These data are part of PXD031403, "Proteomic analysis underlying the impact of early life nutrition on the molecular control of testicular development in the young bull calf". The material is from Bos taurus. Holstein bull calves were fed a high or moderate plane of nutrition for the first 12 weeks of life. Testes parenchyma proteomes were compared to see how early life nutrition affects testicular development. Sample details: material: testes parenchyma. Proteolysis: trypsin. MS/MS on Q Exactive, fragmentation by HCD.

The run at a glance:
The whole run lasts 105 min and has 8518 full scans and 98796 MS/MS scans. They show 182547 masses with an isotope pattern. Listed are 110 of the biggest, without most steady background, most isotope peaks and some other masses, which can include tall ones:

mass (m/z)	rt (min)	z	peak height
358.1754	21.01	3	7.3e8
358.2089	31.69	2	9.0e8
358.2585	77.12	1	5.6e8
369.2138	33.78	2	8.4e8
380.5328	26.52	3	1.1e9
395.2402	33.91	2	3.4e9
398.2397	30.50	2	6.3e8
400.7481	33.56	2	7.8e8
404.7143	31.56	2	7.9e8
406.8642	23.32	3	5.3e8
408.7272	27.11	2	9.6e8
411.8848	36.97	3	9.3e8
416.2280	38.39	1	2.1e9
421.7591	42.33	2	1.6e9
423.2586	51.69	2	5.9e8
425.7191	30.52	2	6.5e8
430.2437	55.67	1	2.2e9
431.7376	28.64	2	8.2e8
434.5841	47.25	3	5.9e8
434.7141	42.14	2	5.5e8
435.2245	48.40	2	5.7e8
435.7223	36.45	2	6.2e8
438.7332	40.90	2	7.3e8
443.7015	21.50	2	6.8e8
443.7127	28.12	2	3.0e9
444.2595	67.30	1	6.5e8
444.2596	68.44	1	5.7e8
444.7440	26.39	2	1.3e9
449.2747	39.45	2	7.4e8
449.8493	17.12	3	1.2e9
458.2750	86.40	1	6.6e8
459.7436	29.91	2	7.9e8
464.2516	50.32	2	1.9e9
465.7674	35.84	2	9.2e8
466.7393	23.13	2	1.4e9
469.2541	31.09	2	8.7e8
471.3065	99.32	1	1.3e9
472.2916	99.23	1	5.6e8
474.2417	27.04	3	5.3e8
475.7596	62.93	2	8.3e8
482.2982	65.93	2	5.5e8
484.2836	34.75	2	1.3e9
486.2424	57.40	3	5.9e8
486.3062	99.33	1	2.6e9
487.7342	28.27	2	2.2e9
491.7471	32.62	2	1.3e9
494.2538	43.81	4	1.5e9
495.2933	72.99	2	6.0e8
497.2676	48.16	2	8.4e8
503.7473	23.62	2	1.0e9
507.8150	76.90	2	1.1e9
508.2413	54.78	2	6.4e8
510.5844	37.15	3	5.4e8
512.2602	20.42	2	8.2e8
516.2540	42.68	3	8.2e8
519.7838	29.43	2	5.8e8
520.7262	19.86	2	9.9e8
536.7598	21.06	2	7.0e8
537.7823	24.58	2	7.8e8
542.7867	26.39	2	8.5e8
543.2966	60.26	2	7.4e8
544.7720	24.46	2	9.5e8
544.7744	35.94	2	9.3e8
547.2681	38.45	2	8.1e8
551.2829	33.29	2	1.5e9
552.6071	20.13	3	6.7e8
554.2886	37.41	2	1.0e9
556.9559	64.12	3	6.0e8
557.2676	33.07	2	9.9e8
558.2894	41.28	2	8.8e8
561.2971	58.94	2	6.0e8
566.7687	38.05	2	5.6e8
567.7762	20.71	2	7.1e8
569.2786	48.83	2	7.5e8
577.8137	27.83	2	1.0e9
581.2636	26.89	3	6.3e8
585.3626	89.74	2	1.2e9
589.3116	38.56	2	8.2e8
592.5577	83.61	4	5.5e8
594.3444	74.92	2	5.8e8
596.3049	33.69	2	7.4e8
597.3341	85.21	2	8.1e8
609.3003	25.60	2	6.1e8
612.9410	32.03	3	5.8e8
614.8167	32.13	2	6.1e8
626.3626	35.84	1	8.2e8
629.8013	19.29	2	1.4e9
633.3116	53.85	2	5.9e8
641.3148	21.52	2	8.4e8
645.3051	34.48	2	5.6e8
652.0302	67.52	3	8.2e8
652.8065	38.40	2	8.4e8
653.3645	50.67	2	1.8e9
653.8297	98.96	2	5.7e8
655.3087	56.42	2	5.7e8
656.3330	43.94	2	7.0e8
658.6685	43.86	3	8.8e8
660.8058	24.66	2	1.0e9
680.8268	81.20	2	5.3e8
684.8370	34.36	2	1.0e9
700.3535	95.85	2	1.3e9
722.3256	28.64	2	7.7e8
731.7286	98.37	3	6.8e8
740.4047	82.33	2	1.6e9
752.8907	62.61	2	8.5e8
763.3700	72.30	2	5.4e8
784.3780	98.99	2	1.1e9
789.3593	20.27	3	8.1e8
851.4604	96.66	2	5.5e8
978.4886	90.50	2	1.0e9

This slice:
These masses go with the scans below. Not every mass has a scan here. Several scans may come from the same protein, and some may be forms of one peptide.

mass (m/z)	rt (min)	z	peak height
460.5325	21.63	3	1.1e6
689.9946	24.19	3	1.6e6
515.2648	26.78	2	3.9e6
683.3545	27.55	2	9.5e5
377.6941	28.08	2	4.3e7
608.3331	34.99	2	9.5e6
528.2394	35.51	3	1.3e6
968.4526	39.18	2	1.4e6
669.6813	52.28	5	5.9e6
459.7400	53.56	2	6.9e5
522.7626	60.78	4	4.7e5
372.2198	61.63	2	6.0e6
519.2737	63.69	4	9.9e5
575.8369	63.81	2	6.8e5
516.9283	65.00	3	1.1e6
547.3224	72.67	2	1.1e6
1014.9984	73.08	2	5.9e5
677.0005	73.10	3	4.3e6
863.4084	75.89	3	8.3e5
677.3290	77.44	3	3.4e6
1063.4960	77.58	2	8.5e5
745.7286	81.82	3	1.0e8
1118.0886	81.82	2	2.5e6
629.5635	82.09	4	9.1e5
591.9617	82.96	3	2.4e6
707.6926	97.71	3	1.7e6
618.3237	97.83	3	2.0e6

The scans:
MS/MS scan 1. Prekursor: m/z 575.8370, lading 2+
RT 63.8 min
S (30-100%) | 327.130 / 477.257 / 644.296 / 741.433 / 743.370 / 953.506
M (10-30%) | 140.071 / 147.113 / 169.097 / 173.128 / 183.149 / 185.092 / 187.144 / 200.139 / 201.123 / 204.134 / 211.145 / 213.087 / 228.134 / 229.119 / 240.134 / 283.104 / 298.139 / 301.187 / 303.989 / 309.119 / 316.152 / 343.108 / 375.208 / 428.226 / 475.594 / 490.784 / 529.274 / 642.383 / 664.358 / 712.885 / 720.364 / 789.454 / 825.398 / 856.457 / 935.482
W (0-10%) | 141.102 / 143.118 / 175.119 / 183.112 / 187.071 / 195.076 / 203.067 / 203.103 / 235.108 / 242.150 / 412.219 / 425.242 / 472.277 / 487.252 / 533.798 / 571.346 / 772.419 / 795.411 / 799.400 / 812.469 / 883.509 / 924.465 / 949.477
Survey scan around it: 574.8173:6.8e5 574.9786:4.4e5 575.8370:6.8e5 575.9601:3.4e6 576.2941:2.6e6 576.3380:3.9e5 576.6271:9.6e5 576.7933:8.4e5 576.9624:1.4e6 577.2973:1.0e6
Likeliest peptide: GIPAAPAVVPMK
Est. probability: 0.90
From: Mediator of DNA damage checkpoint protein 1 (MDC1, E1BI26)
Annotation: 147.113 is y1; 375.208 is y3; 741.433 is y7; 812.469 is y8; 883.509 is y9; 490.784 is y10++; 143.118 is a2

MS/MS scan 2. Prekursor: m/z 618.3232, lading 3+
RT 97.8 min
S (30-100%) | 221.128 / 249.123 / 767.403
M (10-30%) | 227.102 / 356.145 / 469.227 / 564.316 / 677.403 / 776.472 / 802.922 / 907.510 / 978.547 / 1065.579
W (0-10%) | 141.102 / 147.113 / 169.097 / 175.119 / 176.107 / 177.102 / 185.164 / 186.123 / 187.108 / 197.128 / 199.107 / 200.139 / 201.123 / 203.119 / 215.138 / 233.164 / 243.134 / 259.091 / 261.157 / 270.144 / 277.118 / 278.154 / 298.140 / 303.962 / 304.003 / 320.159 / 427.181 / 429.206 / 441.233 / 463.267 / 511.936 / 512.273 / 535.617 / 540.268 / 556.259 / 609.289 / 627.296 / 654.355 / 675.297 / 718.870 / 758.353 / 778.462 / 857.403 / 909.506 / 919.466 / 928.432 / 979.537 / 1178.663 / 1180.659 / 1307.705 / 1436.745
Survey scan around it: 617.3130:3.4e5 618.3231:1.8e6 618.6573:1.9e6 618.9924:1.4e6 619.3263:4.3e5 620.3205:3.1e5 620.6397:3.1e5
Likeliest peptide: TFAPEEISAMVLTK[+57.0215]MK
Est. probability: 0.90
From: Endoplasmic reticulum chaperone BiP (HSPA5, Q0VCX2)
Annotation: 147.113 is y1; 278.154 is y2; 463.267 is y3; 564.316 is y4; 677.403 is y5; 776.472 is y6; 907.510 is y7; 978.547 is y8; 1065.579 is y9; 1178.663 is y10; 1307.705 is y11; 654.355 is y11++; 1436.745 is y12; 718.870 is y12++; 767.403 is y13++; 511.936 is y13+++; 802.922 is y14++; 535.617 is y14+++; 249.123 is b2; 320.159 is b3; 675.297 is b6; 857.403 is b8-H2O; 928.432 is b9-H2O; 221.128 is a2; 141.102 is internal AP-CO; 169.097 is internal AP; 197.128 is internal LT-H2O; 199.107 is internal PE-CO; 201.123 is internal IS; 215.138 is internal LT; 227.102 is internal PE; 243.134 is internal EI; 259.091 is internal EE; 298.140 is internal APE; 356.145 is internal PEE; 427.181 is internal APEE; 469.227 is internal PEEI; 556.259 is internal PEEIS; 627.296 is internal PEEISA

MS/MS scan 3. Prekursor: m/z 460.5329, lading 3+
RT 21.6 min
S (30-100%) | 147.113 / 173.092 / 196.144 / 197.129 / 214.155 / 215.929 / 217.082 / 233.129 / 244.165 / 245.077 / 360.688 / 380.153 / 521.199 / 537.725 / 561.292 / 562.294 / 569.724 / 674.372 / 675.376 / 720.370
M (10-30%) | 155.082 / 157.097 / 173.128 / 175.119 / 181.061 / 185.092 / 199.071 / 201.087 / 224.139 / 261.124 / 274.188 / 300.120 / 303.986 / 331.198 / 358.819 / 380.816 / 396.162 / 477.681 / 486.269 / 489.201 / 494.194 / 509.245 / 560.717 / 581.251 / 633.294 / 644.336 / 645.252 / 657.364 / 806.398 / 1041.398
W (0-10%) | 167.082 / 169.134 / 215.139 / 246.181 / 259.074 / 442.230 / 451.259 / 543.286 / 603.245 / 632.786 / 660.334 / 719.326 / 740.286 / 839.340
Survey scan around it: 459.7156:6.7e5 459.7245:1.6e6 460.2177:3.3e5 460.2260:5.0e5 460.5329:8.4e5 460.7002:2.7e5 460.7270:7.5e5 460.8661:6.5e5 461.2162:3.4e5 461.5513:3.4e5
Likeliest peptide: QIPSDGHC[+57.0215]M[+15.9949]YR
Est. probability: 0.99
From: ubiquitinyl hydrolase 1 (OTUD6B, A0AAA9TEN1)
Annotation: 175.119 is y1; 645.252 is y4; 839.340 is y6; 477.681 is y7++; 1041.398 is y8; 521.199 is y8++; 569.724 is y9++; 380.153 is y9+++; 603.245 is b10++; 489.201 is y8-CH4SO++; 537.725 is y9-CH4SO++; 560.717 is y9-H2O++; 224.139 is b2-H2O; 581.251 is b6-NH3; 214.155 is a2

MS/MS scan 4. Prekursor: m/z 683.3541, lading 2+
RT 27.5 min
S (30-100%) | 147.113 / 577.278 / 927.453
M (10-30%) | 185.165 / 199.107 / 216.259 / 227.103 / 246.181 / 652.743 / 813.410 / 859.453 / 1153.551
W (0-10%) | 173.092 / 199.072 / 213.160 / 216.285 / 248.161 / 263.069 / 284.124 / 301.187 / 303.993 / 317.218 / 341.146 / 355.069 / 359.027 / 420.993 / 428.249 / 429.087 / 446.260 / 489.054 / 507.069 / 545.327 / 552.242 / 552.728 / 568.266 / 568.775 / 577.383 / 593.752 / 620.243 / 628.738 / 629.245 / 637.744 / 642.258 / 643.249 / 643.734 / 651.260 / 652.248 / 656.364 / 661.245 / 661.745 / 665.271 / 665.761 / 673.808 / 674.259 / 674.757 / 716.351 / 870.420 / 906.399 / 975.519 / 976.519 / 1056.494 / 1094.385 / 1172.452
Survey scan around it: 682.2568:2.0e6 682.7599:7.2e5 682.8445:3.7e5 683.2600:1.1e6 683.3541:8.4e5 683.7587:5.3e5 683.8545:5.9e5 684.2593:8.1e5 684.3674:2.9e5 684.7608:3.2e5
Likeliest peptide: VIPEGGPPQNETK
Est. probability: 0.99
From: Mediator of DNA damage checkpoint protein 1 (MDC1, E1BI26)
Annotation: 147.113 is y1; 248.161 is y2; 716.351 is y6; 813.410 is y7; 927.453 is y9; 1056.494 is y10; 1153.551 is y11; 577.278 is y11++; 213.160 is b2; 185.165 is a2; 199.107 is internal PE-CO; 227.103 is internal PE; 284.124 is internal PEG; 341.146 is internal PEGG

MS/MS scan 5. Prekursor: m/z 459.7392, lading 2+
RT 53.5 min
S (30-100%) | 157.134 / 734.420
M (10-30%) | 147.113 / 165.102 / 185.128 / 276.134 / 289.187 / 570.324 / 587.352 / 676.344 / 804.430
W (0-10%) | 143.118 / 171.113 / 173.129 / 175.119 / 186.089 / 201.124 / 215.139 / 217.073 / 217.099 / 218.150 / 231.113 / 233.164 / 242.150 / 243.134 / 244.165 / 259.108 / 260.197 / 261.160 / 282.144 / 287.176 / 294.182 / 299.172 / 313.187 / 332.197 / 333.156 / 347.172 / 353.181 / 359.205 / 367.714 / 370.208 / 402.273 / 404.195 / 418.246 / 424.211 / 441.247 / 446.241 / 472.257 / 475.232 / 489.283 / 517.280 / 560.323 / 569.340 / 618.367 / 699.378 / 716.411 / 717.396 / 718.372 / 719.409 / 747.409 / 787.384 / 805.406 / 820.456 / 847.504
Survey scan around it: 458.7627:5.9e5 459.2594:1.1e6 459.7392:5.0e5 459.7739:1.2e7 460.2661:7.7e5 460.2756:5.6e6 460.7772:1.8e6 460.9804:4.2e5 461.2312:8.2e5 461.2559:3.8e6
Likeliest peptide: ALGGMLDNK
Est. probability: 0.95
From: DNA cross-link repair 1A protein (DCLRE1A, E1BN11)
Annotation: 147.113 is y1; 261.160 is y2; 185.128 is b2; 242.150 is b3; 299.172 is b4; 157.134 is a2
Likely interfering peptide: AIFQGIAAK (2+), giving 218.150 is y2; 289.187 is y3; 332.197 is b3; 402.273 is y4; 517.280 is b5; 587.352 is y6; 734.420 is y7; 847.504 is y8

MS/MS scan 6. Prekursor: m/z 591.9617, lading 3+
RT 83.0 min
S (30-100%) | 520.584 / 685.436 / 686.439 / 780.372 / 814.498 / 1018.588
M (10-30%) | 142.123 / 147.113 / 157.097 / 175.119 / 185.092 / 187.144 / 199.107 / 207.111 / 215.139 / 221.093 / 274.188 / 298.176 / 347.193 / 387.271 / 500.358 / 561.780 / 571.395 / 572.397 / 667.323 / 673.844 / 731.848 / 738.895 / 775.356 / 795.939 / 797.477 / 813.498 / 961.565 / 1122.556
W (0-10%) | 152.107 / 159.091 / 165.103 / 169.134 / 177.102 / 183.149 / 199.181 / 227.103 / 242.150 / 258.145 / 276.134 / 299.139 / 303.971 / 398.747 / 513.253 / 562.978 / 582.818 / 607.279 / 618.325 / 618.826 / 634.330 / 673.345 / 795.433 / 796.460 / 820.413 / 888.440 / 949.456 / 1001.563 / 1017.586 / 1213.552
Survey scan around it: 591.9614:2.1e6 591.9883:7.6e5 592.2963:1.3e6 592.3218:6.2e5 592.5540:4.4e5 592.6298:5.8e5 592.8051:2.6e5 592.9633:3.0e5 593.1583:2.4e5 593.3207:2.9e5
Likeliest peptide: LTPEEIERMVNDAEK
Est. probability: 0.90
From: Endoplasmic reticulum chaperone BiP (HSPA5, Q0VCX2)
Annotation: 147.113 is y1; 347.193 is y3; 667.323 is y11++; 731.848 is y12++; 780.372 is y13++; 520.584 is y13+++; 215.139 is b2; 258.145 is y2-H2O; 187.144 is a2
Likely interfering peptide: SPLLQLPHIEEDNLR (3+), giving 175.119 is y1; 185.092 is b2; 298.176 is b3; 775.356 is y6; 888.440 is y7; 1122.556 is y9

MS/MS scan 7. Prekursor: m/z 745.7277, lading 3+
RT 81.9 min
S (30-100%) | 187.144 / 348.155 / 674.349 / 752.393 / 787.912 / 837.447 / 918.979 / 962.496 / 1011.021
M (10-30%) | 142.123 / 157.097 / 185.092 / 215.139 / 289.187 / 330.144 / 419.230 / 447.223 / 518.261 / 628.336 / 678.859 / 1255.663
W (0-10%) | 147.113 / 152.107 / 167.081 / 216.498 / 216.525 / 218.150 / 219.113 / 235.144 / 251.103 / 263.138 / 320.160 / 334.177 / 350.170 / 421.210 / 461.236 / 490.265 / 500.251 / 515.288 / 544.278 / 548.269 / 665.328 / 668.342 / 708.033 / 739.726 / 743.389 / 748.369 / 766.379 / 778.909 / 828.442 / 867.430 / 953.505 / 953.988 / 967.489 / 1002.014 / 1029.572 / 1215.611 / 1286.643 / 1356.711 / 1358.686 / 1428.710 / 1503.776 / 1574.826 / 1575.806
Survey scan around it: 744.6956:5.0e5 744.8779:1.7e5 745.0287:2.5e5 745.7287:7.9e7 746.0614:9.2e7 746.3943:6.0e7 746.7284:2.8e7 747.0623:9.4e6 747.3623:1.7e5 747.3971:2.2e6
Likeliest peptide: ITPSYVAFTPEGERLIGDAAK
Est. probability: 0.99
From: Endoplasmic reticulum chaperone BiP (HSPA5, Q0VCX2)
Annotation: 147.113 is y1; 218.150 is y2; 289.187 is y3; 461.236 is y5; 1029.572 is y10; 515.288 is y10++; 1255.663 is y12; 628.336 is y12++; 1356.711 is y13; 678.859 is y13++; 1503.776 is y14; 752.393 is y14++; 1574.826 is y15; 787.912 is y15++; 837.447 is y16++; 918.979 is y17++; 962.496 is y18++; 1011.021 is y19++; 674.349 is y19+++; 708.033 is y20+++; 215.139 is b2; 743.389 is y14-H2O++; 778.909 is y15-H2O++; 828.442 is y16-H2O++; 953.988 is y18-NH3++; 1002.014 is y19-H2O++; 544.278 is b5-H2O; 766.379 is b14-NH3++; 187.144 is a2; 739.726 is p-H2O+++; 157.097 is internal PS-CO; 167.081 is internal PS-H2O; 185.092 is internal PS; 219.113 is internal AF; 235.144 is internal YV-CO; 251.103 is internal SY; 263.138 is internal YV; 320.160 is internal AFT; 330.144 is internal PSY-H2O; 334.177 is internal YVA; 348.155 is internal PSY; 350.170 is internal SYV; 419.230 is internal VAFT; 421.210 is internal SYVA; 447.223 is internal PSYV; 518.261 is internal PSYVA; 665.328 is internal PSYVAF

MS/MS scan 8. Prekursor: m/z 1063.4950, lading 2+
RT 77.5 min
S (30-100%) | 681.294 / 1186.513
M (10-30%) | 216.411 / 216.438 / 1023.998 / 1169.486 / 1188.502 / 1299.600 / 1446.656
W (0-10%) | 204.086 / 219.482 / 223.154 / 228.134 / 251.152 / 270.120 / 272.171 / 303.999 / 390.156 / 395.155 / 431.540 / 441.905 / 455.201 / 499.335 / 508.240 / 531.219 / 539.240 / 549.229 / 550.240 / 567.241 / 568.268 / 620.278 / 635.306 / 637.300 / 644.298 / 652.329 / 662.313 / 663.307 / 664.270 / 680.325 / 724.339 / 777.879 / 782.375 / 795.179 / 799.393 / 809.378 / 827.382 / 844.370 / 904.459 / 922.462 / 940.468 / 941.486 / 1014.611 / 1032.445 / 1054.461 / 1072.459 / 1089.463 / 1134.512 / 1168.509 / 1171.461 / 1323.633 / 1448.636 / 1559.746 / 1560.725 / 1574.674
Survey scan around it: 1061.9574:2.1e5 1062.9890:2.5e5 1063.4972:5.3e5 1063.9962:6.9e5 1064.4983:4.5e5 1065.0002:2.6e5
Likeliest peptide: ATSSGYIFLPGSTYPEGQHN
Est. probability: 0.99
From: MHC class II antigen (HLA-DMB, Q58DW7)
Annotation: 270.120 is y2; 455.201 is y4; 681.294 is y6; 844.370 is y7; 1032.445 is y9; 1089.463 is y10; 1186.513 is y11; 1299.600 is y12; 1446.656 is y13; 1559.746 is y14; 567.241 is b6; 680.325 is b7; 827.382 is b8; 940.468 is b9; 664.270 is y6-NH3; 1168.509 is y11-H2O; 1169.486 is y11-NH3; 549.229 is b6-H2O; 662.313 is b7-H2O; 809.378 is b8-H2O; 922.462 is b9-H2O; 652.329 is a7; 799.393 is a8; 395.155 is internal SSGY

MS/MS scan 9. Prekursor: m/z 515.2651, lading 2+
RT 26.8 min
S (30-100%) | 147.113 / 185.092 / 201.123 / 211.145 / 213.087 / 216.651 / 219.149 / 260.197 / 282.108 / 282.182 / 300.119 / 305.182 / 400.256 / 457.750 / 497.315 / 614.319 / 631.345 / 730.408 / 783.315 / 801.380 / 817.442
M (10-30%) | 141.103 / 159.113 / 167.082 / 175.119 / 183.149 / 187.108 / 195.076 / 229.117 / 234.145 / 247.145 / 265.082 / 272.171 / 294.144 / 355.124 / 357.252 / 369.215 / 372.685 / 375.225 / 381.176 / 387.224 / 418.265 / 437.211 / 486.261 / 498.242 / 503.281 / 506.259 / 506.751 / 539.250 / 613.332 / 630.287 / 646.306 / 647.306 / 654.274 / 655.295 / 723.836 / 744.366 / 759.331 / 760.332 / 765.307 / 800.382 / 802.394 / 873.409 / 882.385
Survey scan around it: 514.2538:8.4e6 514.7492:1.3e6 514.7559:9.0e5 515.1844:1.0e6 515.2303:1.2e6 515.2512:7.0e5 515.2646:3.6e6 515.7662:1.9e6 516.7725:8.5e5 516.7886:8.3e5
Likeliest peptide: DPSVQQDIK
Est. probability: 0.99
From: Endoplasmic reticulum chaperone BiP (HSPA5, Q0VCX2)
Annotation: 147.113 is y1; 260.197 is y2; 375.225 is y3; 503.281 is y4; 631.345 is y5; 730.408 is y6; 817.442 is y7; 457.750 is y8++; 213.087 is b2; 300.119 is b3; 486.261 is y4-NH3; 613.332 is y5-H2O; 614.319 is y5-NH3; 195.076 is b2-H2O; 282.108 is b3-H2O; 381.176 is b4-H2O; 185.092 is a2; 506.259 is p-H2O++; 506.751 is p-NH3++; 159.113 is internal SV-CO; 187.108 is internal SV; 201.123 is internal DI-CO; 229.117 is internal DI

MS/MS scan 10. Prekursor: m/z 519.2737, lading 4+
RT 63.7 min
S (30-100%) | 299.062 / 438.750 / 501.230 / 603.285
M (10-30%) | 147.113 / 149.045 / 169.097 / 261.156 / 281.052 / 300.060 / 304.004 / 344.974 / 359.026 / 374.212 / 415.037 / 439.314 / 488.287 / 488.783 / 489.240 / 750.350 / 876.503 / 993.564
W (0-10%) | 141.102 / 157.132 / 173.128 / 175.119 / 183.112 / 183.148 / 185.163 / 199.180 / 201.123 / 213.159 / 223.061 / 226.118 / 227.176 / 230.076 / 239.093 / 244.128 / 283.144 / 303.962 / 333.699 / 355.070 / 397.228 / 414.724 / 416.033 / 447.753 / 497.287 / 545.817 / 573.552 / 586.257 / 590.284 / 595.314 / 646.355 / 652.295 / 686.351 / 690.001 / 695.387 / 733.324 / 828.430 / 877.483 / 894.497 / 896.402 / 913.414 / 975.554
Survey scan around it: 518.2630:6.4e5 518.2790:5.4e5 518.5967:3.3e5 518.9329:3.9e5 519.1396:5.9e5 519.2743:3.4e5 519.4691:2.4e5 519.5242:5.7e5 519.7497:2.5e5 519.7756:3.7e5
Likeliest peptide: K[+58.0055]VTHAVVTVPAYFNDAQR
Est. probability: 0.70
Lower-ranked matches: anything else, 0.30
From: Endoplasmic reticulum chaperone BiP (HSPA5, Q0VCX2), if the peptide is right
Annotation: 175.119 is y1; 374.212 is y3; 489.240 is y4; 603.285 is y5; 750.350 is y6; 913.414 is y7; 595.314 is b5; 397.228 is b7++; 894.497 is b8; 447.753 is b8++; 993.564 is b9; 497.287 is b9++; 545.817 is b10++; 586.257 is y5-NH3; 733.324 is y6-NH3; 896.402 is y7-NH3; 876.503 is b8-H2O; 877.483 is b8-NH3; 438.750 is b8-H2O++; 975.554 is b9-H2O; 488.287 is b9-H2O++; 488.783 is b9-NH3++

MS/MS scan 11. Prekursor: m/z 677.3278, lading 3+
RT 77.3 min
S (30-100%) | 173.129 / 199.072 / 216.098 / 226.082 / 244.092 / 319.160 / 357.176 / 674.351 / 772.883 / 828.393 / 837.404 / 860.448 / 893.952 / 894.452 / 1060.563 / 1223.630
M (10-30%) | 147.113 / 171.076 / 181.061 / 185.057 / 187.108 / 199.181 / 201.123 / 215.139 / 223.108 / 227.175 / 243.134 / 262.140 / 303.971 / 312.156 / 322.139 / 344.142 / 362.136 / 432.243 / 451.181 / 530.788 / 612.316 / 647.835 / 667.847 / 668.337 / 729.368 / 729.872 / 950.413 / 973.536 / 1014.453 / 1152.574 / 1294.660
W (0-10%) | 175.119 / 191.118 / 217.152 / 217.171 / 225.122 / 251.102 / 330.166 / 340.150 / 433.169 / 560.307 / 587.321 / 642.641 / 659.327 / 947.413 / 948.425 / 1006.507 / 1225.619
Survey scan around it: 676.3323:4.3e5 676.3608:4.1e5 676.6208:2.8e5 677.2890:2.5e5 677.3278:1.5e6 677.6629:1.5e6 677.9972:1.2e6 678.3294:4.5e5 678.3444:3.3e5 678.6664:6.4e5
Likeliest peptide: NELESYAYSLK[+58.0055]NQIGDK
Est. probability: 0.75
Lower-ranked matches: anything else, 0.25
From: Endoplasmic reticulum chaperone BiP (HSPA5, Q0VCX2), if the peptide is right
Annotation: 147.113 is y1; 262.140 is y2; 319.160 is y3; 432.243 is y4; 560.307 is y5; 674.351 is y6; 860.448 is y7; 973.536 is y8; 1060.563 is y9; 530.788 is y9++; 1223.630 is y10; 612.316 is y10++; 1294.660 is y11; 647.835 is y11++; 729.368 is y12++; 772.883 is y13++; 837.404 is y14++; 893.952 is y15++; 244.092 is b2; 357.176 is b3; 828.393 is y14-H2O++; 226.082 is b2-H2O; 340.150 is b3-NH3; 216.098 is a2; 173.129 is internal SL-CO; 201.123 is internal SL; 215.139 is internal EL-CO; 223.108 is internal SY-CO; 225.122 is internal EL-H2O; 243.134 is internal EL; 251.102 is internal SY; 312.156 is internal LES-H2O; 322.139 is internal SYA; 330.166 is internal LES; 451.181 is internal ESYA; 729.872 is y12++ M+1; 894.452 is y15++ M+1

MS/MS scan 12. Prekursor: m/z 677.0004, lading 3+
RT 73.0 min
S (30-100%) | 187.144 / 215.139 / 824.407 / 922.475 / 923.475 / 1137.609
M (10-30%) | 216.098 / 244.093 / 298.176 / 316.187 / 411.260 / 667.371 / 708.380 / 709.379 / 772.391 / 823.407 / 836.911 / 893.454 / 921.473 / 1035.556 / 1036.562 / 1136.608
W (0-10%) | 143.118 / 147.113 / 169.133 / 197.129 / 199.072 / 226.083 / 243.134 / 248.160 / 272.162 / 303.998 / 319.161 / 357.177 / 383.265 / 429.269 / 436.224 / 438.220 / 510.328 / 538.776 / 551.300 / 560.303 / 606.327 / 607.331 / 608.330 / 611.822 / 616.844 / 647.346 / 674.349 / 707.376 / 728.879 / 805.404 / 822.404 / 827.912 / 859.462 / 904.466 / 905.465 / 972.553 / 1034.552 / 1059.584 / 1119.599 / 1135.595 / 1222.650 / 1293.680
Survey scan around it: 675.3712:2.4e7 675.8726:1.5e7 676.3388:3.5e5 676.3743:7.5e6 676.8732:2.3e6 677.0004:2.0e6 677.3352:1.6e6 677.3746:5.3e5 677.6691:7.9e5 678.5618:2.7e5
Likeliest peptide: NELESYAYSLK[+57.0215]NQIGDK
Est. probability: 0.90
From: Endoplasmic reticulum chaperone BiP (HSPA5, Q0VCX2)
Annotation: 147.113 is y1; 319.161 is y3; 560.303 is y5; 674.349 is y6; 859.462 is y7; 972.553 is y8; 1059.584 is y9; 1222.650 is y10; 611.822 is y10++; 1293.680 is y11; 647.346 is y11++; 728.879 is y12++; 772.391 is y13++; 836.911 is y14++; 893.454 is y15++; 244.093 is b2; 357.177 is b3; 827.912 is y14-H2O++; 226.083 is b2-H2O; 216.098 is a2

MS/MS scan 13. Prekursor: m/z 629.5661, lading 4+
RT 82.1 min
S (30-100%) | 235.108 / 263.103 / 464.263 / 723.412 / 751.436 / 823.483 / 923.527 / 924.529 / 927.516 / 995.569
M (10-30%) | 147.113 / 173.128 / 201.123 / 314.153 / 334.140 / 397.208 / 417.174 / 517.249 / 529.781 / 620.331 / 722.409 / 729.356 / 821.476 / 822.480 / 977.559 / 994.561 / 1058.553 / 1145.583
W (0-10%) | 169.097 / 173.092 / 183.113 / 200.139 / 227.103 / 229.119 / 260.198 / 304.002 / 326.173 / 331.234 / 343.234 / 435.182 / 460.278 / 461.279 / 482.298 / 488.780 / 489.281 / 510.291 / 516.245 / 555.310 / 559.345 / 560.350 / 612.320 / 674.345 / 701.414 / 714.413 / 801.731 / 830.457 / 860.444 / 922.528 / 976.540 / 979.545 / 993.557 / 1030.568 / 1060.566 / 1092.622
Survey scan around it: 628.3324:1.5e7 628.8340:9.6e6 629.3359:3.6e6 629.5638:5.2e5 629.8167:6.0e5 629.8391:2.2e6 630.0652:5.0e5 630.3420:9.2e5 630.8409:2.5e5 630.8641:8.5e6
Likeliest peptide: IDTRNELESYAYSLK[+58.0055]NQIGDK
Est. probability: 0.40
Lower-ranked matches: anything else, 0.60
From: Endoplasmic reticulum chaperone BiP (HSPA5, Q0VCX2), if the peptide is right
Annotation: 147.113 is y1; 674.345 is y6; 860.444 is y7; 1060.566 is y9; 612.320 is y10++; 229.119 is b2; 729.356 is b6; 201.123 is a2

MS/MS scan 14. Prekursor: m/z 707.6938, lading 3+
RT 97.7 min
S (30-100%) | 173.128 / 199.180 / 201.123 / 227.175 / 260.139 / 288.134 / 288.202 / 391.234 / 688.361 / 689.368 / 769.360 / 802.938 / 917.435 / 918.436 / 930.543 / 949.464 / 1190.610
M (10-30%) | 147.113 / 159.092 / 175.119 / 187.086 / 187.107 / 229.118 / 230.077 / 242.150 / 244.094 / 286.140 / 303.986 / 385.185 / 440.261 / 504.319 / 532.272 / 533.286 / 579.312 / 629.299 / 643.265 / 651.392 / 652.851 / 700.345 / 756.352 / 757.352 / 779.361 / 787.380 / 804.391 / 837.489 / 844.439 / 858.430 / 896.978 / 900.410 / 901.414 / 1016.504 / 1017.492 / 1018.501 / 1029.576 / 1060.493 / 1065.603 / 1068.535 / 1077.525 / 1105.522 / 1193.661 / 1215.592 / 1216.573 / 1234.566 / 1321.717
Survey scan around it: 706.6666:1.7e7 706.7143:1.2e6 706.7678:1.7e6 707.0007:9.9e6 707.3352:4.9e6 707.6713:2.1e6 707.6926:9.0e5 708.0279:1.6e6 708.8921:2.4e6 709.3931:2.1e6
Likeliest peptide: TWNDPSVQQDIK[+58.0055]FLPFK
Est. probability: 0.75
Lower-ranked matches: anything else, 0.25
From: Endoplasmic reticulum chaperone BiP (HSPA5, Q0VCX2), if the peptide is right
Annotation: 147.113 is y1; 391.234 is y3; 504.319 is y4; 651.392 is y5; 837.489 is y6; 1065.603 is y8; 1193.661 is y9; 1321.717 is y10; 802.938 is y13++; 288.134 is b2; 652.851 is y10-NH3++; 260.139 is a2; 159.092 is imm. W

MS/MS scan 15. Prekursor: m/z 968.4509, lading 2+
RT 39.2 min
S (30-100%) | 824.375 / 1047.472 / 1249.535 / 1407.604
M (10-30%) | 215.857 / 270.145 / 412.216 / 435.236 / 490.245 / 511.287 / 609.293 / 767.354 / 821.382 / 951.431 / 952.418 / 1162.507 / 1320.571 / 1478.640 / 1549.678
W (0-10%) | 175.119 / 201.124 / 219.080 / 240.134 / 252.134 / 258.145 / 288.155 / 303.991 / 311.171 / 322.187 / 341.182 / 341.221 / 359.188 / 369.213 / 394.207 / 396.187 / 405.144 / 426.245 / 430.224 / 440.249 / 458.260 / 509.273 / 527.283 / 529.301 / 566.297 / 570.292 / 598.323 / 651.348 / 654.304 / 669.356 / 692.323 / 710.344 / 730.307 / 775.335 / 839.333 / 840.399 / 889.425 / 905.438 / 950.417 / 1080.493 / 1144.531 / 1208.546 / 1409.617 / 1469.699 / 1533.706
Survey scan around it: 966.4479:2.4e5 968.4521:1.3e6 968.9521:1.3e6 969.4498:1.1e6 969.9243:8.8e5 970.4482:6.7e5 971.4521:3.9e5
Likeliest peptide: VTSVAASASDPEPDSSPYR
Est. probability: 0.99
From: Transmembrane p24 trafficking protein family member 8 (TMED8, E1BNI6)
Annotation: 175.119 is y1; 435.236 is y3; 609.293 is y5; 821.382 is y7; 950.417 is y8; 1047.472 is y9; 1162.507 is y10; 1249.535 is y11; 1320.571 is y12; 1407.604 is y13; 1478.640 is y14; 1549.678 is y15; 775.335 is y15++; 201.124 is b2; 288.155 is b3; 458.260 is b5; 529.301 is b6; 889.425 is b10; 270.145 is b3-H2O; 369.213 is b4-H2O; 440.249 is b5-H2O; 511.287 is b6-H2O; 598.323 is b7-H2O; 669.356 is b8-H2O; 240.134 is internal SVA-H2O; 258.145 is internal SVA

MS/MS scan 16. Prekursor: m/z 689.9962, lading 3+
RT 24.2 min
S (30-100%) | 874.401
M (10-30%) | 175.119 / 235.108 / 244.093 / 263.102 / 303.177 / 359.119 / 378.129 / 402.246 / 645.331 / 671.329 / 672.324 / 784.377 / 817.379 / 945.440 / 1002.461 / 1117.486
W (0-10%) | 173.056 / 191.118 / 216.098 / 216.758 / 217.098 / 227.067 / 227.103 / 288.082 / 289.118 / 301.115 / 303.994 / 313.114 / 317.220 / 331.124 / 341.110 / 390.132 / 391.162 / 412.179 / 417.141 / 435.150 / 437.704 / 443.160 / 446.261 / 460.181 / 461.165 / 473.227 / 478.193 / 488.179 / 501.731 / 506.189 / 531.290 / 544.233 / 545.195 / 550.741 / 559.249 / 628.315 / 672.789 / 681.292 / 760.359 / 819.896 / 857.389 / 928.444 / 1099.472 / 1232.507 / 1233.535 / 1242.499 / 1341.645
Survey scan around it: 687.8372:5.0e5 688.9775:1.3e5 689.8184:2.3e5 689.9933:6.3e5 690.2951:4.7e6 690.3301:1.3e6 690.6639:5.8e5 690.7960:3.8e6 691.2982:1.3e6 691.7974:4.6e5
Likeliest peptide: DQSVAPEPTSQATQSQTHR
Est. probability: 0.90
From: Mediator of DNA damage checkpoint protein 1 (MDC1, E1BI26)
Annotation: 175.119 is y1; 628.315 is y5; 1341.645 is y12; 671.329 is y12++; 784.377 is y14++; 819.896 is y15++; 244.093 is b2; 331.124 is b3; 227.067 is b2-NH3; 313.114 is b3-H2O; 412.179 is b4-H2O; 216.098 is a2

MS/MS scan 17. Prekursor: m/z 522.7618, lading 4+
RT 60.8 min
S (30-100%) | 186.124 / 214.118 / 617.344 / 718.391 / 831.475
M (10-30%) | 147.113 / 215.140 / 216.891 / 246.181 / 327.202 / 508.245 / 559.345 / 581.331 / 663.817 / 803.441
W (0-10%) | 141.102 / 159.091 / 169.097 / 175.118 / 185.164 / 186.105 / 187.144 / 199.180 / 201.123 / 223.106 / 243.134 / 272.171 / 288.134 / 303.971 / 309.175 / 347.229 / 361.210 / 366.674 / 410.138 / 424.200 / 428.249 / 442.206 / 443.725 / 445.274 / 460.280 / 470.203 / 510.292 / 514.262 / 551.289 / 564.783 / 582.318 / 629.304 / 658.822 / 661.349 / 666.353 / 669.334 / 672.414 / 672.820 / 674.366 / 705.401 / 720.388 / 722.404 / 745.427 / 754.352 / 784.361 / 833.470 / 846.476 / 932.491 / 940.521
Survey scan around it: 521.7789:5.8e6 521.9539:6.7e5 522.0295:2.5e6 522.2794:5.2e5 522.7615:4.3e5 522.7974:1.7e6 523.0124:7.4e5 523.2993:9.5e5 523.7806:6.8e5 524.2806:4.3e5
Likeliest peptide: ERIDTRN[+0.9840]ELESYAYSLK
Est. probability: 0.40
Lower-ranked matches: anything else, 0.60
From: Endoplasmic reticulum chaperone BiP (HSPA5, Q0VCX2), if the peptide is right
Annotation: 147.113 is y1; 347.229 is y3; 510.292 is y4; 581.331 is y5; 514.262 is b4; 443.725 is b7++; 508.245 is b8++; 564.783 is b9++; 629.304 is b10++; 672.820 is b11++; 754.352 is b12++; 663.817 is b11-H2O++

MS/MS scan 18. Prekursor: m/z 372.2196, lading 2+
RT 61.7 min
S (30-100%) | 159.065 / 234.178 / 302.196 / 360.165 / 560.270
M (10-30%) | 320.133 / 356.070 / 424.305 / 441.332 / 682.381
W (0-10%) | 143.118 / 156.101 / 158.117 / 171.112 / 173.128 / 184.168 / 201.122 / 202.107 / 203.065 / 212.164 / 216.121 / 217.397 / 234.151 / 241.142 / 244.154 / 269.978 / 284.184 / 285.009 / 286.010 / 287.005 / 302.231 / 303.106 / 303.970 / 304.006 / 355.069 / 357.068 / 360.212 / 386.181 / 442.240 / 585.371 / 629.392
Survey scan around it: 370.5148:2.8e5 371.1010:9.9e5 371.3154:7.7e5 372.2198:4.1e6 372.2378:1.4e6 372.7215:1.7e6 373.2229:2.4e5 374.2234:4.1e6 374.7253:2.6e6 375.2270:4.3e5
Likeliest peptide: unknown

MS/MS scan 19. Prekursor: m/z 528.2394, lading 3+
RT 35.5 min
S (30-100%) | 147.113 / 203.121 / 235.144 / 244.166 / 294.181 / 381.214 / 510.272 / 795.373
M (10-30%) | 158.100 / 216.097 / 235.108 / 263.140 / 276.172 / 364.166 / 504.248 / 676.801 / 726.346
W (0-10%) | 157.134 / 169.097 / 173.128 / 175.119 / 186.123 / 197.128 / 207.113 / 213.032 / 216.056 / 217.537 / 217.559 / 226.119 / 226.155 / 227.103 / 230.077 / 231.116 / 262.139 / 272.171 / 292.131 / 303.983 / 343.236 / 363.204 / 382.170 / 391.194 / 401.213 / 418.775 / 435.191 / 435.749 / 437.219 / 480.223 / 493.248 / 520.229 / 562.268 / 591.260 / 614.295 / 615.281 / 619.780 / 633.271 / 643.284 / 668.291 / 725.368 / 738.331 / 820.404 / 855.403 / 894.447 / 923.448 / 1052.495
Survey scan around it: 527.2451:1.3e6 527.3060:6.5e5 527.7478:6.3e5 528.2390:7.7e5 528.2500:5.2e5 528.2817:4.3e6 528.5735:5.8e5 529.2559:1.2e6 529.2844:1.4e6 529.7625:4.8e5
Likeliest peptide: MVNDAEK[+57.0215]FAEEDK
Est. probability: 0.75
Lower-ranked matches: anything else, 0.25
From: Endoplasmic reticulum chaperone BiP (HSPA5, Q0VCX2), if the peptide is right
Annotation: 147.113 is y1; 262.139 is y2; 520.229 is y4; 591.260 is y5; 738.331 is y6; 923.448 is y7; 1052.495 is y8; 562.268 is y9++; 619.780 is y10++; 676.801 is y11++; 231.116 is b2; 668.291 is y11-NH3++; 203.121 is a2

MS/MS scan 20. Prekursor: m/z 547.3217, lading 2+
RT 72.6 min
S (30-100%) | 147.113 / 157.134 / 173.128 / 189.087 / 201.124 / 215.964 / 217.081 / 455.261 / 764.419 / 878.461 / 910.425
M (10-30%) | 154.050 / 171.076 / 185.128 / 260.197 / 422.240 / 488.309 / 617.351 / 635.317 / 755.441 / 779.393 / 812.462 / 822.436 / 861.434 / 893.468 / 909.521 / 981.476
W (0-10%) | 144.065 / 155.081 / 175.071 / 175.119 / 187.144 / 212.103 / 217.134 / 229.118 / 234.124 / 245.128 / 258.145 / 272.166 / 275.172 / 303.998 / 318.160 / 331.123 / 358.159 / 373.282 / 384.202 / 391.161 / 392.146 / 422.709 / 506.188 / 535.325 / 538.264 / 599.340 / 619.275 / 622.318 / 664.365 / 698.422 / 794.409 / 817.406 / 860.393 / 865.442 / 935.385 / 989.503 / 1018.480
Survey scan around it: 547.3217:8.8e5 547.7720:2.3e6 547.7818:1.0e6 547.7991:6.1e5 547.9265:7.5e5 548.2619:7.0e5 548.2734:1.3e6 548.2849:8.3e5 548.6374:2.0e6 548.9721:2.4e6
Likeliest peptide: ALPGGPLEALR
Est. probability: 0.99
From: Elongator complex protein 5 (ELP5, A0AAA9TZP1)
Annotation: 175.119 is y1; 698.422 is y6; 755.441 is y7; 812.462 is y8; 909.521 is y9; 455.261 is y9++; 185.128 is b2; 157.134 is a2; 212.103 is internal PGG; 422.240 is internal PGGPL
Likely interfering peptide: VFHPYSEFPEFSR (3+), giving 384.202 is b3; 538.264 is y4; 635.317 is y5; 860.393 is b7

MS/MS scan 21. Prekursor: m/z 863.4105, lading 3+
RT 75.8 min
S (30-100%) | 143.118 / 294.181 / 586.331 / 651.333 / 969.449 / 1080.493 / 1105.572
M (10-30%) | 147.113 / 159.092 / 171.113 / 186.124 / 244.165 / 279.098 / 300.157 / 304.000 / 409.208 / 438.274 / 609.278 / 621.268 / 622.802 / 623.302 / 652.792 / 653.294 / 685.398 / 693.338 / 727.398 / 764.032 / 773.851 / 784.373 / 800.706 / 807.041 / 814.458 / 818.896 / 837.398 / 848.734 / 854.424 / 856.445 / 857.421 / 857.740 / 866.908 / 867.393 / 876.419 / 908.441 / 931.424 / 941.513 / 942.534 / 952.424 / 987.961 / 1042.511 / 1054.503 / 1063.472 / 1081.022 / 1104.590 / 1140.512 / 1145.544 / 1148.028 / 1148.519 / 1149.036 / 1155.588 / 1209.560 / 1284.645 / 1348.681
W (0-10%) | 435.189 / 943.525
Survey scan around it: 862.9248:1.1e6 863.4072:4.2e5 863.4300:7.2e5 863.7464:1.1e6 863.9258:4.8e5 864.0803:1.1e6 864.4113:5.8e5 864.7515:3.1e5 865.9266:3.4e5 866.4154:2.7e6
Likeliest peptide: AVEEK[+57.0215]IEWLESHQDADIEDFK
Est. probability: 0.70
Lower-ranked matches: anything else, 0.30
From: Endoplasmic reticulum chaperone BiP (HSPA5, Q0VCX2), if the peptide is right
Annotation: 147.113 is y1; 294.181 is y2; 409.208 is y3; 651.333 is y5; 837.398 is y7; 952.424 is y8; 1080.493 is y9; 609.278 is y10++; 652.792 is y11++; 773.851 is y13++; 866.908 is y14++; 931.424 is y15++; 987.961 is y16++; 1209.560 is y19++; 171.113 is b2; 300.157 is b3; 727.398 is b6; 856.445 is b7; 1042.511 is b8; 1155.588 is b9; 1284.645 is b10; 818.896 is b13++; 876.419 is b14++; 969.449 is b16++; 1148.028 is b19++; 1063.472 is y9-NH3; 143.118 is a2; 857.421 is p-H2O+++; 857.740 is p-NH3+++; 159.092 is imm. W; 653.294 is y11++ M+1

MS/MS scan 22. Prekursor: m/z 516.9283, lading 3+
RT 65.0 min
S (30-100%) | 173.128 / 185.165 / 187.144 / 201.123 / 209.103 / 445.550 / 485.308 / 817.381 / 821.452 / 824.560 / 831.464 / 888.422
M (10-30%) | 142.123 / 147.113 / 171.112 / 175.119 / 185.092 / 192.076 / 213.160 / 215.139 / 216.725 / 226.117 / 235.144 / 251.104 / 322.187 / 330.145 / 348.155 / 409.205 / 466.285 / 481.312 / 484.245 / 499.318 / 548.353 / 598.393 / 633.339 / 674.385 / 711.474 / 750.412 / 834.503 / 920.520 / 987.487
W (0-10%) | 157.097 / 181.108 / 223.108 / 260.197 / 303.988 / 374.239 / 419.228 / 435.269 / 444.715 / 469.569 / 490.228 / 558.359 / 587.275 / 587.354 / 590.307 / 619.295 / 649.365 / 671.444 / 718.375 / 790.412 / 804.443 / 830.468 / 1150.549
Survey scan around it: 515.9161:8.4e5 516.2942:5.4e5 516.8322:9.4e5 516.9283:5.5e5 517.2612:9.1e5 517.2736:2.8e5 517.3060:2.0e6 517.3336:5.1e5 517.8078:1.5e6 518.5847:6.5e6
Against scan 7, the neutral mass is about 686.40 Da lighter. Recurring here: that scan's b2. Moved by the same mass, divided by the ion's charge: that scan's y14 to 817.381 (y7 here), y15 to 888.422 (y8 here), y15++ to 444.715 (y8++ here), y18++ to 619.295 (y11++ here), y19+++ to 445.550 (y12+++ here).
Likeliest peptide: ITPSYVAFT[-18.0106]PEGER
Est. probability: 0.85
Lower-ranked matches: anything else, 0.15
From: Endoplasmic reticulum chaperone BiP (HSPA5, Q0VCX2)
Annotation: 175.119 is y1; 490.228 is y4; 587.275 is y5; 817.381 is y7; 888.422 is y8; 444.715 is y8++; 987.487 is y9; 1150.549 is y10; 619.295 is y11++; 445.550 is y12+++; 215.139 is b2; 187.144 is a2

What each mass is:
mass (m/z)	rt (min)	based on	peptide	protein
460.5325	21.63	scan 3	QIPSDGHC[+57.0215]M[+15.9949]YR	OTUD6B
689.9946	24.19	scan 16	DQSVAPEPTSQATQSQTHR	MDC1
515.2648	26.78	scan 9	DPSVQQDIK	HSPA5
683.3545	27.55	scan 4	VIPEGGPPQNETK	MDC1
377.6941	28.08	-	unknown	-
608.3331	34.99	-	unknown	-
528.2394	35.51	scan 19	MVNDAEK[+57.0215]FAEEDK (uncertain)	HSPA5, if the peptide is right
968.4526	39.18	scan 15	VTSVAASASDPEPDSSPYR	TMED8
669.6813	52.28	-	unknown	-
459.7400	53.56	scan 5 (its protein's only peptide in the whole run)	ALGGMLDNK	DCLRE1A (rests on one peptide)
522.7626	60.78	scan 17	ERIDTRN[+0.9840]ELESYAYSLK (only a guess)	HSPA5, if the peptide is right
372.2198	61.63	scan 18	unknown	-
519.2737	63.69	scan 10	K[+58.0055]VTHAVVTVPAYFNDAQR (uncertain)	HSPA5, if the peptide is right
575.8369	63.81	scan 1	GIPAAPAVVPMK	MDC1
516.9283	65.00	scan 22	ITPSYVAFT[-18.0106]PEGER	HSPA5
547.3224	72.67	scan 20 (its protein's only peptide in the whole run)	ALPGGPLEALR	ELP5 (rests on one peptide)
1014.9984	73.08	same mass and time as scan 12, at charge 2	NELESYAYSLK[+57.0215]NQIGDK	HSPA5
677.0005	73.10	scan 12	NELESYAYSLK[+57.0215]NQIGDK	HSPA5
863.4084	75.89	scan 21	AVEEK[+57.0215]IEWLESHQDADIEDFK (uncertain)	HSPA5, if the peptide is right
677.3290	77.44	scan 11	NELESYAYSLK[+58.0055]NQIGDK (uncertain)	HSPA5, if the peptide is right
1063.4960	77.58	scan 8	ATSSGYIFLPGSTYPEGQHN	HLA-DMB
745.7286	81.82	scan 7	ITPSYVAFTPEGERLIGDAAK	HSPA5
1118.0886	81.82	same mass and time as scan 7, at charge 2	ITPSYVAFTPEGERLIGDAAK	HSPA5
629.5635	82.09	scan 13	IDTRNELESYAYSLK[+58.0055]NQIGDK (only a guess)	HSPA5, if the peptide is right
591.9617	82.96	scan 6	LTPEEIERMVNDAEK	HSPA5
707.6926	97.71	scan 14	TWNDPSVQQDIK[+58.0055]FLPFK (uncertain)	HSPA5, if the peptide is right
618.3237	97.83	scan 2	TFAPEEISAMVLTK[+57.0215]MK	HSPA5

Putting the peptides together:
- Scans 1, 4 and 16: 3 peptides of Mediator of DNA damage checkpoint protein 1 (MDC1, E1BI26). These scans cover residues 337-348, 811-823 and 1464-1482 of its 1925 residues.
- Scans 2, 6, 7, 9, 12 and 22: 6 peptides of Endoplasmic reticulum chaperone BiP (HSPA5, Q0VCX2). These scans cover residues 62-82, 106-114, 140-155, 534-548 and 564-580 of its 655 residues. Scans 10, 11, 13, 14, 17, 19 and 21 may belong here too.